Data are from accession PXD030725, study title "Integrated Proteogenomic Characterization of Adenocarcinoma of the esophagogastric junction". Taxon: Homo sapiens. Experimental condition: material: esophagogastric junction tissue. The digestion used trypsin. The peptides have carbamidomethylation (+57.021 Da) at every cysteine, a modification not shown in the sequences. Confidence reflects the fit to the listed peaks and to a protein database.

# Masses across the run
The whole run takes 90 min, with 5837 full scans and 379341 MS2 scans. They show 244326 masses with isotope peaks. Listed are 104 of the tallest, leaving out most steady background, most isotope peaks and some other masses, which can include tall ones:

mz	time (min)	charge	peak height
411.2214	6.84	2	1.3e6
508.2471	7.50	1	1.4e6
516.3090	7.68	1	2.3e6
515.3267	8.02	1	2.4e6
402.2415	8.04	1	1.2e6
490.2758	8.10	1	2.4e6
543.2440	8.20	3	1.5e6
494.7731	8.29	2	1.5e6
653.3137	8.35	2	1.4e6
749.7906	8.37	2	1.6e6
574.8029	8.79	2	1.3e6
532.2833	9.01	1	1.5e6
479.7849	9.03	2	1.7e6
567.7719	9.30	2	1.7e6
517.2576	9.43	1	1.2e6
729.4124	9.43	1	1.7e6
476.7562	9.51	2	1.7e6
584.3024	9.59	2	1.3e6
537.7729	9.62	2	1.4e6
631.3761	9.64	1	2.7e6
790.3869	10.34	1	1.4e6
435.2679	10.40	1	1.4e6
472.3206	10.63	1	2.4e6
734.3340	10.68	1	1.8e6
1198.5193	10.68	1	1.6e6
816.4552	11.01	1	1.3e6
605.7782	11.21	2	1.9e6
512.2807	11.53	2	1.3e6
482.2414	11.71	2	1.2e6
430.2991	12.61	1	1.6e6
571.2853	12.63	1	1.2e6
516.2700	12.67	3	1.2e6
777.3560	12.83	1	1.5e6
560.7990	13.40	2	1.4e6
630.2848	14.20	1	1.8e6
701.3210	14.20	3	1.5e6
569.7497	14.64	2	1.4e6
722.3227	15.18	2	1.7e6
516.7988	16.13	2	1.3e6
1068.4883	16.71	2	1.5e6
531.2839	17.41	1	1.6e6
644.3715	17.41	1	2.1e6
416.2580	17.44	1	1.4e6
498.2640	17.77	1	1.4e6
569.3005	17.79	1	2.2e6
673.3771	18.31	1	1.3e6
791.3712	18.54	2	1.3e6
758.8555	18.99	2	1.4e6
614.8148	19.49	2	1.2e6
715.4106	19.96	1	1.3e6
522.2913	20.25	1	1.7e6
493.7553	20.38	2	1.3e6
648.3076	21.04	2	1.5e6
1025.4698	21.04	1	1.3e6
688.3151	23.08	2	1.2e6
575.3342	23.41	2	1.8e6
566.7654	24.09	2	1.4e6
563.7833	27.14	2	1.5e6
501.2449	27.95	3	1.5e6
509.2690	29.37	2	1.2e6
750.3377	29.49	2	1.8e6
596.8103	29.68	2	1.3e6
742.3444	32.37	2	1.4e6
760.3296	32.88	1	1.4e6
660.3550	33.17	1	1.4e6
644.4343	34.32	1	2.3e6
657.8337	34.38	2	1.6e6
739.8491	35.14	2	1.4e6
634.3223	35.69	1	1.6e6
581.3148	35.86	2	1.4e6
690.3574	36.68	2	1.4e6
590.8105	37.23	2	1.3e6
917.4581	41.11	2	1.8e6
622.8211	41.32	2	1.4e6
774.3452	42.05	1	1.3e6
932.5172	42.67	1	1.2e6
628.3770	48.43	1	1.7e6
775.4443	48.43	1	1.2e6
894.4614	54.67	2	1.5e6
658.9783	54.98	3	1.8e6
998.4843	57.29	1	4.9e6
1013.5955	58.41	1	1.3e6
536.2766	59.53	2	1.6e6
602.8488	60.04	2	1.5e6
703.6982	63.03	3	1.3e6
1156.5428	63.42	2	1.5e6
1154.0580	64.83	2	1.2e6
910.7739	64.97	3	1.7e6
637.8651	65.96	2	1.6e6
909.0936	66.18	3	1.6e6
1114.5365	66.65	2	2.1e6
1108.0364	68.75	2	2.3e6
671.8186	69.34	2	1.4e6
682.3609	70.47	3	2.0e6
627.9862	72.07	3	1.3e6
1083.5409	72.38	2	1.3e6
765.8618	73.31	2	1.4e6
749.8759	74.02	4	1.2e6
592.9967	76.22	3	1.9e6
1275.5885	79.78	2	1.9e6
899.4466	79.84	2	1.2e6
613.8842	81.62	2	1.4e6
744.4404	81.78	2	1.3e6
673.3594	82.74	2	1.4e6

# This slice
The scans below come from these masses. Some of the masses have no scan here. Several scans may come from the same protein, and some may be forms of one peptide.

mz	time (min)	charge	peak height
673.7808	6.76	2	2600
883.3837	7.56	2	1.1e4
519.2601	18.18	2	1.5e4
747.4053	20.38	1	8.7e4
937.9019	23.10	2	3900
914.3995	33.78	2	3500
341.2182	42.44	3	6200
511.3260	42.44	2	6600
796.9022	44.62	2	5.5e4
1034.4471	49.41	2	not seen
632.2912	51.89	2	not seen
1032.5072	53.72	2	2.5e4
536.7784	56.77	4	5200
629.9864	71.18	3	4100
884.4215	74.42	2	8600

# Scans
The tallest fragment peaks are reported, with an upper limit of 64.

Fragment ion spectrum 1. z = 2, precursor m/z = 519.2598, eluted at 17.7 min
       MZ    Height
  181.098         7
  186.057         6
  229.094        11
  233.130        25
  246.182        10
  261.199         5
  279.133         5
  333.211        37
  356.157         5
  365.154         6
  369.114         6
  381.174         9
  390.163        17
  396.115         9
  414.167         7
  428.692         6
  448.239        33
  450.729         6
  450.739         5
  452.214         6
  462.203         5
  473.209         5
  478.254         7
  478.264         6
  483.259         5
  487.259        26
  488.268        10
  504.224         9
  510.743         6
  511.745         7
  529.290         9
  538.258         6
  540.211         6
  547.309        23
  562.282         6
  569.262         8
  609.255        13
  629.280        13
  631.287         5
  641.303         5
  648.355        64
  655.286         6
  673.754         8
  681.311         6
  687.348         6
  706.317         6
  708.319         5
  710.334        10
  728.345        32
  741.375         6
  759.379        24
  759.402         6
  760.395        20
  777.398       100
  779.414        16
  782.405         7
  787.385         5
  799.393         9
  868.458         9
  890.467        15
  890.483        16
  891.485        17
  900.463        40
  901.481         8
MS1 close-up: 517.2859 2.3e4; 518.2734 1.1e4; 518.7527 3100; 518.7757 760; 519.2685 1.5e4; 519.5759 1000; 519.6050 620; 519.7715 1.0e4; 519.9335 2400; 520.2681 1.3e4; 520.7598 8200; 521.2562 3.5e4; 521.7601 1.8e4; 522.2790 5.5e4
Peaks accounted for: 246.18 y2+ +VK; 333.21 y3+ +S; 448.24 y4+ +D; 547.31 y5+ +V; 648.36 y6+ +T; 777.40 y7+ +E; 890.48 y8+ +L; 390.16 b3+ +M[Oxidation]LE; 529.29 y5-H2O+; 759.38 y7-H2O+; 473.21 b4-H2O+; 728.35 b7-CH4SO+; 233.13 a2+; 510.74 precursor-NH3++; 891.49 y8+ 13C
Hits: {"M[Oxidation]LETVDSVK": 0.99}
Source protein: Pyridoxal phosphate homeostasis protein (PLPBP, O94903)

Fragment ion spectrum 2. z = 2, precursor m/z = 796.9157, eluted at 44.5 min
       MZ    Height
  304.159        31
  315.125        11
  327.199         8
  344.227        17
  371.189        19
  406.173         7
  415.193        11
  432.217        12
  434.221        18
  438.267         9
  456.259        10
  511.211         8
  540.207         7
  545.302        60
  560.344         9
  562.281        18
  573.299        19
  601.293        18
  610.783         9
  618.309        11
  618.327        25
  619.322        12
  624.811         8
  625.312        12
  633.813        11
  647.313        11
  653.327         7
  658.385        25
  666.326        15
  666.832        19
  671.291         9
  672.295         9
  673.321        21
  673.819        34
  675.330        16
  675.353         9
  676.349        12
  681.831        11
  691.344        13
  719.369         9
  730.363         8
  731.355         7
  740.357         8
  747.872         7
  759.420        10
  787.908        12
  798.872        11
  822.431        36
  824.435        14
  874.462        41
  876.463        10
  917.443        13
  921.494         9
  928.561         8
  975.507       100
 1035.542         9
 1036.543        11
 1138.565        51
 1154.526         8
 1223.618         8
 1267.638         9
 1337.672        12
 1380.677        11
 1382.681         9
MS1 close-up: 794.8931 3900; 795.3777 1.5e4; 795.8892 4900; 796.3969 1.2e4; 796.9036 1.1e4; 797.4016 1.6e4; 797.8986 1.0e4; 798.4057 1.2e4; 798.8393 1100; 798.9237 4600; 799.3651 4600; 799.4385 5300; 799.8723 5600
Peaks accounted for: 304.16 y2+ +ER; 432.22 y3+ +Q; 545.30 y4+ +I; 658.39 y5+ +I; 759.42 y6+ +T; 874.46 y7+ +D; 975.51 y8+ +T; 1138.57 y9+ +Y; 633.81 y10++ +Q; 1380.68 y11+ +N; 327.20 b3+ +VLN; 618.33 b5+ +QY; 719.37 b6+ +T; 415.19 y3-NH3+; 624.81 y10-H2O++; 625.31 y10-NH3++; 681.83 y11-H2O++; 601.29 b5-NH3+; 917.44 b8-H2O+; 787.91 precursor-H2O++; 406.17 internal NQY
Hits: {"VLNQYTDTIIQER": 0.99}
Source protein: Cytochrome P450 4X1 (CYP4X1, Q8N118)
Likely co-fragmented peptide: LEQGENVFLQATDK (2+, m/z 796.40): 371.19 b3+; 434.22 y4+; 562.28 y5+; 671.29 b6+; 822.43 y7+; 921.49 y8+; 1035.54 y9+

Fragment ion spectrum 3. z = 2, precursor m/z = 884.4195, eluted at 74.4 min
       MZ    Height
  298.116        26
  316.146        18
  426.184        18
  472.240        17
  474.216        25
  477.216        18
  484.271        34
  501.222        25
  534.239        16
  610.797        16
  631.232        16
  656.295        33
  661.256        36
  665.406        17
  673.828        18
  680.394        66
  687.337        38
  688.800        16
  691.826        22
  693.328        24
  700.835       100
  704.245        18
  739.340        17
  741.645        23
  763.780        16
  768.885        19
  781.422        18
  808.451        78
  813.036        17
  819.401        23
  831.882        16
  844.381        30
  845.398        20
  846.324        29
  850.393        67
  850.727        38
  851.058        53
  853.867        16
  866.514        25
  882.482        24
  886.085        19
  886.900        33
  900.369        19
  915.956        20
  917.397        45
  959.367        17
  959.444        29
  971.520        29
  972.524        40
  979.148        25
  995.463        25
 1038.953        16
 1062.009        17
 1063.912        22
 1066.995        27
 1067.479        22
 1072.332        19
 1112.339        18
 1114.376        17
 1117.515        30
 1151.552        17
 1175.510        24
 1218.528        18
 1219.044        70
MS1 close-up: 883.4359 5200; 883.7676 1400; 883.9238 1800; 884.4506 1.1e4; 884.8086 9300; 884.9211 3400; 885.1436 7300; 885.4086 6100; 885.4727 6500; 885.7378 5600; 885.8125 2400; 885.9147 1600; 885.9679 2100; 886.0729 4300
Peaks accounted for: 484.27 b4+; 680.39 b6+ +PV; 808.45 b7+ +Q; 971.52 b8+ +Y
Hits: {"QLIEPVQYDEQGMAF": 0.45}
Source protein: Small ribosomal subunit protein uS9m (MRPS9, P82933), if the peptide is right

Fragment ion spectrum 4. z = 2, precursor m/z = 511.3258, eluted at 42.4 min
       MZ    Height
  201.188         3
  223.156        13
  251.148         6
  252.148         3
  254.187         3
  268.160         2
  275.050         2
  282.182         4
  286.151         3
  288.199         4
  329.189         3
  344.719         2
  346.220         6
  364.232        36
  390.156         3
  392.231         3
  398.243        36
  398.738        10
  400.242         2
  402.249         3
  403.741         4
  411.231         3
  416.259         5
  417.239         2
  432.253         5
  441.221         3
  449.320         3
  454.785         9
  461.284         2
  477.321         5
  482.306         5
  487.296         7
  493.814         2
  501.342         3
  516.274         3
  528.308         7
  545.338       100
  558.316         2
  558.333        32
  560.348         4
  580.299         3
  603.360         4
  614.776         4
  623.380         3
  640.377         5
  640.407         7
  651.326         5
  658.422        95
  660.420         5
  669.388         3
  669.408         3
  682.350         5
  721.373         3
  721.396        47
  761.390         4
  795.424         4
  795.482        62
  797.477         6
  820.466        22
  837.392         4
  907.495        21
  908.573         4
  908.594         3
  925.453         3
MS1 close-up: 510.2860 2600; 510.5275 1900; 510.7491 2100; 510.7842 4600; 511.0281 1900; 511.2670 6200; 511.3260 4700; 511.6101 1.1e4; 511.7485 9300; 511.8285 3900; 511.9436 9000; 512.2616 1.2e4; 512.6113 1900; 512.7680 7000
Peaks accounted for: 288.20 y2+ +IR; 432.25 y4+ +GS; 545.34 y5+ +L; 658.42 y6+ +I; 795.48 y7+ +H; 398.24 y7++; 908.57 y8+ +L; 454.79 y8++; 364.23 b3+ +ILH; 477.32 b4+ +I; 528.31 y5-NH3+; 640.41 y6-H2O+; 346.22 b3-H2O+; 449.32 a4+; 223.16 internal LH-CO; 251.15 internal LH
Hits: {"ILHILGSIR": 0.99}
Source protein: Actin-related protein 10 (ACTR10, Q9NZ32)
Likely co-fragmented peptide: LSVYAALQR (2+, m/z 510.79): 416.26 y3+; 487.30 y4+; 558.33 y5+; 721.40 y6+; 820.47 y7+; 907.50 y8+

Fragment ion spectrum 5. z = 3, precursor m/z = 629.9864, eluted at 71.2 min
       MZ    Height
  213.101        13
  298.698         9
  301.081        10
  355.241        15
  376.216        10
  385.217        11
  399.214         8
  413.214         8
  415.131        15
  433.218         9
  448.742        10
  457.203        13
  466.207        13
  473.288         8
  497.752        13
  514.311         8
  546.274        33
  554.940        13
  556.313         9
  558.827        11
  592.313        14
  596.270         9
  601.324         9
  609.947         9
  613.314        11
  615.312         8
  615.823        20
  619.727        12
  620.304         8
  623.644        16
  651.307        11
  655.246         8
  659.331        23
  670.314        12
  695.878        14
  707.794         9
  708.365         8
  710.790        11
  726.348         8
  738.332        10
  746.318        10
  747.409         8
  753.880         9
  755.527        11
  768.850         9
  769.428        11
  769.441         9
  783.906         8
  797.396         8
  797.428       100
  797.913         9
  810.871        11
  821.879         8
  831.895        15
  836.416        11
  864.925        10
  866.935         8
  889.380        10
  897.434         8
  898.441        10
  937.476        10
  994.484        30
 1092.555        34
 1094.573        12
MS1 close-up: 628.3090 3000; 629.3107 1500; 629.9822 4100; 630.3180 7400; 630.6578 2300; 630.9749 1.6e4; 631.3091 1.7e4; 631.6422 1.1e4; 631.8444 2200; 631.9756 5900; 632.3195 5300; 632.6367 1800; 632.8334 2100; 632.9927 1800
Peaks accounted for: 213.10 y2+ +GH; 659.33 y5+ +WFL; 897.43 y7+ +TH; 994.48 y8+ +P; 497.75 y8++; 546.27 y9++ +P; 385.22 b3+ +DLR; 797.43 b7+; 399.21 b7++; 708.37 b12++; 866.94 b15++ +FLG; 769.43 a7+; 413.21 internal PFPA; 433.22 internal PPTH; 514.31 internal LRPF
Hits: {"DLRPFPAPPTHWFLGH": 0.99}
Source protein: Cytochrome P450 4X1 (CYP4X1, Q8N118)

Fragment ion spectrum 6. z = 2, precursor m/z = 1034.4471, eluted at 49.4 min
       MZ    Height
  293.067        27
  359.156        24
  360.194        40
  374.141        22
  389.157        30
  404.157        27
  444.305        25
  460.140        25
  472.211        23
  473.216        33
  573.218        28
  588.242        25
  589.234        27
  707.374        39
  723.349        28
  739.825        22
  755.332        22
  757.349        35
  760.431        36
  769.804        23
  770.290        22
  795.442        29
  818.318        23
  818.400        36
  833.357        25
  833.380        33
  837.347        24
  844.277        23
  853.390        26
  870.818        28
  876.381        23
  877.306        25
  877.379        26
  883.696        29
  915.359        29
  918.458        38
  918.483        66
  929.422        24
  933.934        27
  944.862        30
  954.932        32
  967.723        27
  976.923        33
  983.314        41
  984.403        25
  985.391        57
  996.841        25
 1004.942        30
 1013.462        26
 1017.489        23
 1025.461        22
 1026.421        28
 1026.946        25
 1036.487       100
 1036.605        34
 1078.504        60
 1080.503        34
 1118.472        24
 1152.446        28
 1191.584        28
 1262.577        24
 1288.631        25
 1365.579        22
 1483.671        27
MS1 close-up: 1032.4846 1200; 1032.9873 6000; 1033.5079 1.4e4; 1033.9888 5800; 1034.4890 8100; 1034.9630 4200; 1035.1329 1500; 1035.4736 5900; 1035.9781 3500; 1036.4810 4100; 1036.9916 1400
Peaks accounted for: 707.37 y6+; 918.46 y8+ +PN; 1078.50 y9+ +C; 1191.58 y10+ +L; 876.38 y15++; 404.16 b4+; 588.24 b6+ +PS; 877.31 b8+ +CE; 1025.46 precursor-H2O++
Hits: {"CGVSPSCELCPNQDGIFK": 0.90}
Source protein: PHD finger protein 14 (PHF14, O94880)

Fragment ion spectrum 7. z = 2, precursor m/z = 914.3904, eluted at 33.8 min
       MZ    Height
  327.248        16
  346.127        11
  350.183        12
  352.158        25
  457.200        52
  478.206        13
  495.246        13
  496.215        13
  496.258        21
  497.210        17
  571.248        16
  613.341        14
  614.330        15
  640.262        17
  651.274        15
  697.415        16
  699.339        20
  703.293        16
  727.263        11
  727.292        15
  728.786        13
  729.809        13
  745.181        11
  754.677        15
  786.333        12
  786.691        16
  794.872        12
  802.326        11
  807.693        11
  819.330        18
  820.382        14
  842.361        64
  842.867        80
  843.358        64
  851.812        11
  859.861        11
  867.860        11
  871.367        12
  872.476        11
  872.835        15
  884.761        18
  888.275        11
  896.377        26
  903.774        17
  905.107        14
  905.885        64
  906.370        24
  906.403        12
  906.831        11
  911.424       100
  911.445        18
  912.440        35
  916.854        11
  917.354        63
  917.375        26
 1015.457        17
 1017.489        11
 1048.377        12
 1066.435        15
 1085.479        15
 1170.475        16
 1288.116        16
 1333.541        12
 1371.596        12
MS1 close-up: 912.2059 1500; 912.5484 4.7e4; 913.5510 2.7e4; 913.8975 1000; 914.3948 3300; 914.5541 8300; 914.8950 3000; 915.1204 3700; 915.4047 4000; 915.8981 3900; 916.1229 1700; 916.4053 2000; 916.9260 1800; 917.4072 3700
Peaks accounted for: 699.34 y6+; 911.42 y8+ +PD; 1371.60 y14+; 729.81 y15++ +S; 842.36 y18++ +PGA; 457.20 b6+; 571.25 b8+ +GG; 802.33 b11+ +SSG; 917.35 b12+ +D; 1333.54 b16+; 1066.44 y10-NH3+; 352.16 b5-H2O+; 496.22 b7-H2O+; 640.26 b9-H2O+; 727.29 b10-H2O+; 905.89 precursor-NH3++; 842.87 y18++ 13C
Hits: {"SGPGASGGSSGDPDGFFNSK": 0.90}
Source protein: Ephrin-B1 (EFNB1, P98172)

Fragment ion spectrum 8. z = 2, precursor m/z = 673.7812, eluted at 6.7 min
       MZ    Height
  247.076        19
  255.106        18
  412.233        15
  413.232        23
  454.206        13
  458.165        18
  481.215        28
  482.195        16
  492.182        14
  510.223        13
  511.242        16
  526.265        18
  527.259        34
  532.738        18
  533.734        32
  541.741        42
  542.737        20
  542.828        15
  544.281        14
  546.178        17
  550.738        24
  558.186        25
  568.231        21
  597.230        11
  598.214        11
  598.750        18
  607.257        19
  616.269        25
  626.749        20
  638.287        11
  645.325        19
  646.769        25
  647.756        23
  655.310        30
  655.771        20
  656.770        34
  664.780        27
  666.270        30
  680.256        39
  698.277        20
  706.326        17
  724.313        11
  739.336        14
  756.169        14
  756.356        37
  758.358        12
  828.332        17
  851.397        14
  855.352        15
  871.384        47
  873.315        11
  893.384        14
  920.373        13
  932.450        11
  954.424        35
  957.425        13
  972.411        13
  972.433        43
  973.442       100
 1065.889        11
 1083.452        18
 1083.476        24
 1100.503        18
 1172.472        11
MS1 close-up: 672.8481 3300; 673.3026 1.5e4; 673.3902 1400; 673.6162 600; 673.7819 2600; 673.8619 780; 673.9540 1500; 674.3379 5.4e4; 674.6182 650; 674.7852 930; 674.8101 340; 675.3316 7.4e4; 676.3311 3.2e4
Peaks accounted for: 412.23 y3+ +HQK; 527.26 y4+ +D; 655.31 y5+ +Q; 756.36 y6+ +T; 871.38 y7+ +D; 972.43 y8+ +T; 1100.50 y9+ +Q; 616.27 y10++ +M; 247.08 b2+ +DM; 510.22 y4-NH3+; 638.29 y5-NH3+; 739.34 y6-NH3+; 954.42 y8-H2O+; 1083.48 y9-NH3+; 541.74 y9-H2O++; 607.26 y10-H2O++; 458.17 b4-H2O+; 664.78 precursor-H2O++; 482.20 internal TQDH
Hits: {"DMQTDTQDHQK": 0.99}
Source protein: NCK-interacting protein with SH3 domain (NCKIPSD, Q9NZQ3)

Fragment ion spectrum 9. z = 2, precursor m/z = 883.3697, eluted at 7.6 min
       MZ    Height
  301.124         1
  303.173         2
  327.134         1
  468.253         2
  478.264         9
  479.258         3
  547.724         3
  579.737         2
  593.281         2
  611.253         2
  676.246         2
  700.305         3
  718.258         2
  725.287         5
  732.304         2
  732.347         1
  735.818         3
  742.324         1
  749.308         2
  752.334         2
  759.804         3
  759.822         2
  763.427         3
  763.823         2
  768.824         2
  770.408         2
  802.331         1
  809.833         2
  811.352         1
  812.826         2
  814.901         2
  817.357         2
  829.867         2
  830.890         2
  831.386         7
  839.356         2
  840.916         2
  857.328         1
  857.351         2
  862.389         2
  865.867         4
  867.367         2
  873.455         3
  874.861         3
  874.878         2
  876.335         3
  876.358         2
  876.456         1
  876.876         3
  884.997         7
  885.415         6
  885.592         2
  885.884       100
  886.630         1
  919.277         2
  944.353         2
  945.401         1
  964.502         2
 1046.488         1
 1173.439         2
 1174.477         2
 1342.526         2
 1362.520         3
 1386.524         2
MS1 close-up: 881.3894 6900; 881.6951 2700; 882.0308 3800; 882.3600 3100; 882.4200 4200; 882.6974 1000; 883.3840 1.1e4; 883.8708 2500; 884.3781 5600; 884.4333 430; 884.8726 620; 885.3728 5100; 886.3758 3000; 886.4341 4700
Peaks accounted for: 478.26 y4+; 831.39 y7+ +THD; 1173.44 b10+; 759.82 y13-NH3++; 809.83 y14-H2O++; 327.13 b3-H2O+; 874.86 precursor-NH3++
Hits: {"ETNCQTNSTHDPYAK": 0.60}
Source protein: Cytochrome P450 4X1 (CYP4X1, Q8N118), if the peptide is right

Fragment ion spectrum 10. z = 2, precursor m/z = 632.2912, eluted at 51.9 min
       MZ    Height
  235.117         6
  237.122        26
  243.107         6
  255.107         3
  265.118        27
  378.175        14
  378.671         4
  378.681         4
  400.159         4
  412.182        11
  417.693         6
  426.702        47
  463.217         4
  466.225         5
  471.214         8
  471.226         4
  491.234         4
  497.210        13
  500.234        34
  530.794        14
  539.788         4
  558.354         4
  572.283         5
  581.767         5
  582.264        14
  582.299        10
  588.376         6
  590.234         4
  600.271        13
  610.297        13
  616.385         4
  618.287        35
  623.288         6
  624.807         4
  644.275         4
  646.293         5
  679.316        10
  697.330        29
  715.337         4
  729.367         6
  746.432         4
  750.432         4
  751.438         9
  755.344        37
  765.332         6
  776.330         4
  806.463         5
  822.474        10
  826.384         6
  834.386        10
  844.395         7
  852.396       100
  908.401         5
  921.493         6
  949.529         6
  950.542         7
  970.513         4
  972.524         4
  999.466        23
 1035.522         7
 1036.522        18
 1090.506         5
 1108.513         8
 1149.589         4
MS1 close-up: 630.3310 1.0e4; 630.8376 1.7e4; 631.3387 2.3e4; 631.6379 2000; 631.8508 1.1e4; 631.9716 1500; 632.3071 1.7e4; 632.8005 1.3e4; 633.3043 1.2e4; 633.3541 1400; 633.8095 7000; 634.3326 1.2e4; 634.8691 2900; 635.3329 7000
Peaks accounted for: 852.40 y7+; 426.70 y7++; 999.47 y8+ +F; 500.23 y8++; 581.77 y9++ +Y; 265.12 b2+ +TY; 412.18 b3+ +F; 834.39 y7-H2O+; 417.69 y7-H2O++; 491.23 y8-H2O++; 237.12 a2+; 623.29 precursor-H2O++
Hits: {"TYFVNTEM[Oxidation]SR": 0.55}
Source protein: Adenylate cyclase type 2 (ADCY2, Q08462), if the peptide is right

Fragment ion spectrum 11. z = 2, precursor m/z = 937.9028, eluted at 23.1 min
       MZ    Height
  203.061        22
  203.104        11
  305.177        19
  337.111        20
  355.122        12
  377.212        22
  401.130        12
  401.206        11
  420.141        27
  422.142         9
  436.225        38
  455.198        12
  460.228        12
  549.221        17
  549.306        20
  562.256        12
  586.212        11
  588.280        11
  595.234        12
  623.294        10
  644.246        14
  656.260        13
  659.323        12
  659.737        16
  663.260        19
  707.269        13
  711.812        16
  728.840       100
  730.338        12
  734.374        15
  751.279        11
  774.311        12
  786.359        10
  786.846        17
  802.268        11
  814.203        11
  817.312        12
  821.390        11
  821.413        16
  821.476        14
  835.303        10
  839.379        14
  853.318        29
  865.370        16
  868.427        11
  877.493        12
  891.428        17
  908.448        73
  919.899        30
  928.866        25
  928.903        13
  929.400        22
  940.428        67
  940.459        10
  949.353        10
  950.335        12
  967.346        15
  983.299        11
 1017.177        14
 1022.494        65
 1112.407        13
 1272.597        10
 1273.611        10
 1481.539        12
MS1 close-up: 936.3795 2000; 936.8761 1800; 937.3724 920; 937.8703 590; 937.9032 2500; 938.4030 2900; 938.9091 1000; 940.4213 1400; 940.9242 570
Peaks accounted for: 305.18 y3+ +ASK; 436.23 y4+ +M; 549.31 y5+ +L; 734.37 y7+ +GQ; 821.41 y8+ +S; 908.45 y9+ +S; 1022.49 y10+ +N; 1272.60 y12+ +SY; 728.84 y14++ +PS; 786.36 y15++ +D; 853.32 b8+; 967.35 b9+ +N; 891.43 y9-NH3+; 401.13 b4-H2O+; 835.30 b8-H2O+; 949.35 b9-H2O+; 950.34 b9-NH3+; 928.90 precursor-H2O++; 929.40 precursor-NH3++; 1273.61 y12+ 13C
Hits: {"ESSDPSSYNSSGQLMASK": 0.99}
Source protein: Proteinase-activated receptor 1 (F2R, P25116)

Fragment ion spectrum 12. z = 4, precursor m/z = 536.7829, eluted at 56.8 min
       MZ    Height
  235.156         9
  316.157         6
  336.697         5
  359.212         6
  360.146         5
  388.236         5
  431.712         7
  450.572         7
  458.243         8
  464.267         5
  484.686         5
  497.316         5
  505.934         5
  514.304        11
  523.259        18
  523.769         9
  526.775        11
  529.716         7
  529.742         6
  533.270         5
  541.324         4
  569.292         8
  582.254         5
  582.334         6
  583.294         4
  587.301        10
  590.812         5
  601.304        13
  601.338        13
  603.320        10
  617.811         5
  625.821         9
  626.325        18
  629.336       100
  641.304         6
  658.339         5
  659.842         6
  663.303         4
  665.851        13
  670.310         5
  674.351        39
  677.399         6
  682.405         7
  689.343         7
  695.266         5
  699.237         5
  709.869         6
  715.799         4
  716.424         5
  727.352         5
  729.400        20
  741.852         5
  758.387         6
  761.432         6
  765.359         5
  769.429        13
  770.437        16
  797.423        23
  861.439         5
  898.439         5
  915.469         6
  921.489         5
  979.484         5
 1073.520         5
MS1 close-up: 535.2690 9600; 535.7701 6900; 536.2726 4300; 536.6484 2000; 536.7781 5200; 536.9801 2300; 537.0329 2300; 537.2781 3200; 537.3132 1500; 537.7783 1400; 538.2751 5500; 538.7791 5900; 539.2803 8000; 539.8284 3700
Against scan 5, the neutral mass is about 256.17 Da heavier. Recurring here: that scan's b7+. Shifted by that mass, divided by the ion's charge: scan 5's y8++ to 625.82 (y10++ here), y9++ to 674.35 (y11++ here).
Peaks accounted for: 582.33 y5+; 729.40 y6+ +F; 915.47 y7+ +W; 458.24 y7++; 526.78 y8++ +H; 625.82 y10++ +PT; 674.35 y11++ +P; 709.87 y12++ +A; 758.39 y13++ +P; 505.93 y13+++; 587.30 y15+++ +PF; 629.34 b5+; 797.42 b7+ +PA; 898.44 y7-NH3+; 665.85 y11-NH3++; 464.27 b4-H2O+; 601.34 a5+; 769.43 a7+; 601.30 internal PAPPTH
Hits: {"DLRPFPAPPTHWFLGHQK": 0.99}
Source protein: Cytochrome P450 4X1 (CYP4X1, Q8N118)

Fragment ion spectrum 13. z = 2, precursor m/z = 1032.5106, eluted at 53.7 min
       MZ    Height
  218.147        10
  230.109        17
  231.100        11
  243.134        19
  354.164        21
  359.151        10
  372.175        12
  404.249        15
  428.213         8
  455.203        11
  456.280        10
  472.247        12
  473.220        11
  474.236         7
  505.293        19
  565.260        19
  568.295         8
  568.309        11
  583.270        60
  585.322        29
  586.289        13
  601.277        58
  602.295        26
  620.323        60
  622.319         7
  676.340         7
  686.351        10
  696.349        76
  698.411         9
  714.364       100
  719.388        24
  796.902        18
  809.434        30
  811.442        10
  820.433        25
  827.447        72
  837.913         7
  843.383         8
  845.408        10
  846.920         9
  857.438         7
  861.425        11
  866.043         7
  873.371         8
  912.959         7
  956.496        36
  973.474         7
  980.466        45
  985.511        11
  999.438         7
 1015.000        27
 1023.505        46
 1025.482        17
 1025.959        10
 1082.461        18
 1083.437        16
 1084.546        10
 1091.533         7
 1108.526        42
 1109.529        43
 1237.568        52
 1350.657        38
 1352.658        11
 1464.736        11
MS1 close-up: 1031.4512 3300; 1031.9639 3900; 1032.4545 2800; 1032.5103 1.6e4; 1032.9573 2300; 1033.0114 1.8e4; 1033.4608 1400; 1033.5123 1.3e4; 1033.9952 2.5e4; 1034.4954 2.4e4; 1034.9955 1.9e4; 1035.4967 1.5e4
Peaks accounted for: 218.15 y2+ +AK; 404.25 y4+ +SV; 505.29 y5+ +T; 620.32 y6+ +D; 719.39 y7+ +V; 820.43 y8+ +T; 980.47 y9+ +C; 1108.53 y10+ +Q; 1237.57 y11+ +E; 1350.66 y12+ +L; 846.92 y15++ +TQL; 243.13 b2+ +EL; 372.18 b3+ +E; 473.22 b4+ +T; 601.28 b5+ +Q; 714.36 b6+ +L; 827.45 b7+ +L; 956.50 b8+ +E; 1084.55 b9+ +Q; 837.91 y15-H2O++; 354.16 b3-H2O+; 583.27 b5-H2O+; 696.35 b6-H2O+; 809.43 b7-H2O+; 1023.51 precursor-H2O++; 359.15 internal ETQ; 456.28 internal TQLL; 1109.53 y10+ 13C
Hits: {"ELETQLLEQCTVDTSVAK": 0.99}
Source protein: Actin-related protein 10 (ACTR10, Q9NZ32)

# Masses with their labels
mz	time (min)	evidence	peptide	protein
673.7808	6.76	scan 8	DMQTDTQDHQK	NCKIPSD
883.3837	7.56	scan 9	ETNCQTNSTHDPYAK (uncertain)	CYP4X1, if the peptide is right
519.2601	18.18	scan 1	M[Oxidation]LETVDSVK	PLPBP
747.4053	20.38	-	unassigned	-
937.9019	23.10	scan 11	ESSDPSSYNSSGQLMASK	F2R
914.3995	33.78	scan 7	SGPGASGGSSGDPDGFFNSK	EFNB1
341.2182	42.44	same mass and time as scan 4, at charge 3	ILHILGSIR	ACTR10
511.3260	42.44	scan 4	ILHILGSIR	ACTR10
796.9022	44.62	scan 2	VLNQYTDTIIQER	CYP4X1
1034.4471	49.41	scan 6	CGVSPSCELCPNQDGIFK	PHF14
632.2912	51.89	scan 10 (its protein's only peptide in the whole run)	TYFVNTEM[Oxidation]SR (uncertain)	ADCY2, if the peptide is right (rests on one peptide)
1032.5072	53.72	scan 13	ELETQLLEQCTVDTSVAK	ACTR10
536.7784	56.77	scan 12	DLRPFPAPPTHWFLGHQK	CYP4X1
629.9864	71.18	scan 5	DLRPFPAPPTHWFLGH	CYP4X1
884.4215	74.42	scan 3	QLIEPVQYDEQGMAF (only a guess)	MRPS9, if the peptide is right

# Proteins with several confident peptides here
- Scans 2, 5 and 12: 3 peptides of Cytochrome P450 4X1 (CYP4X1, Q8N118). These scans cover residues 42-59 and 253-265 of its 509 residues. Scan 9 may belong here too.
- Scans 4 and 13: 2 peptides of Actin-related protein 10 (ACTR10, Q9NZ32). These scans cover residues 174-191 and 255-263 of its 417 residues.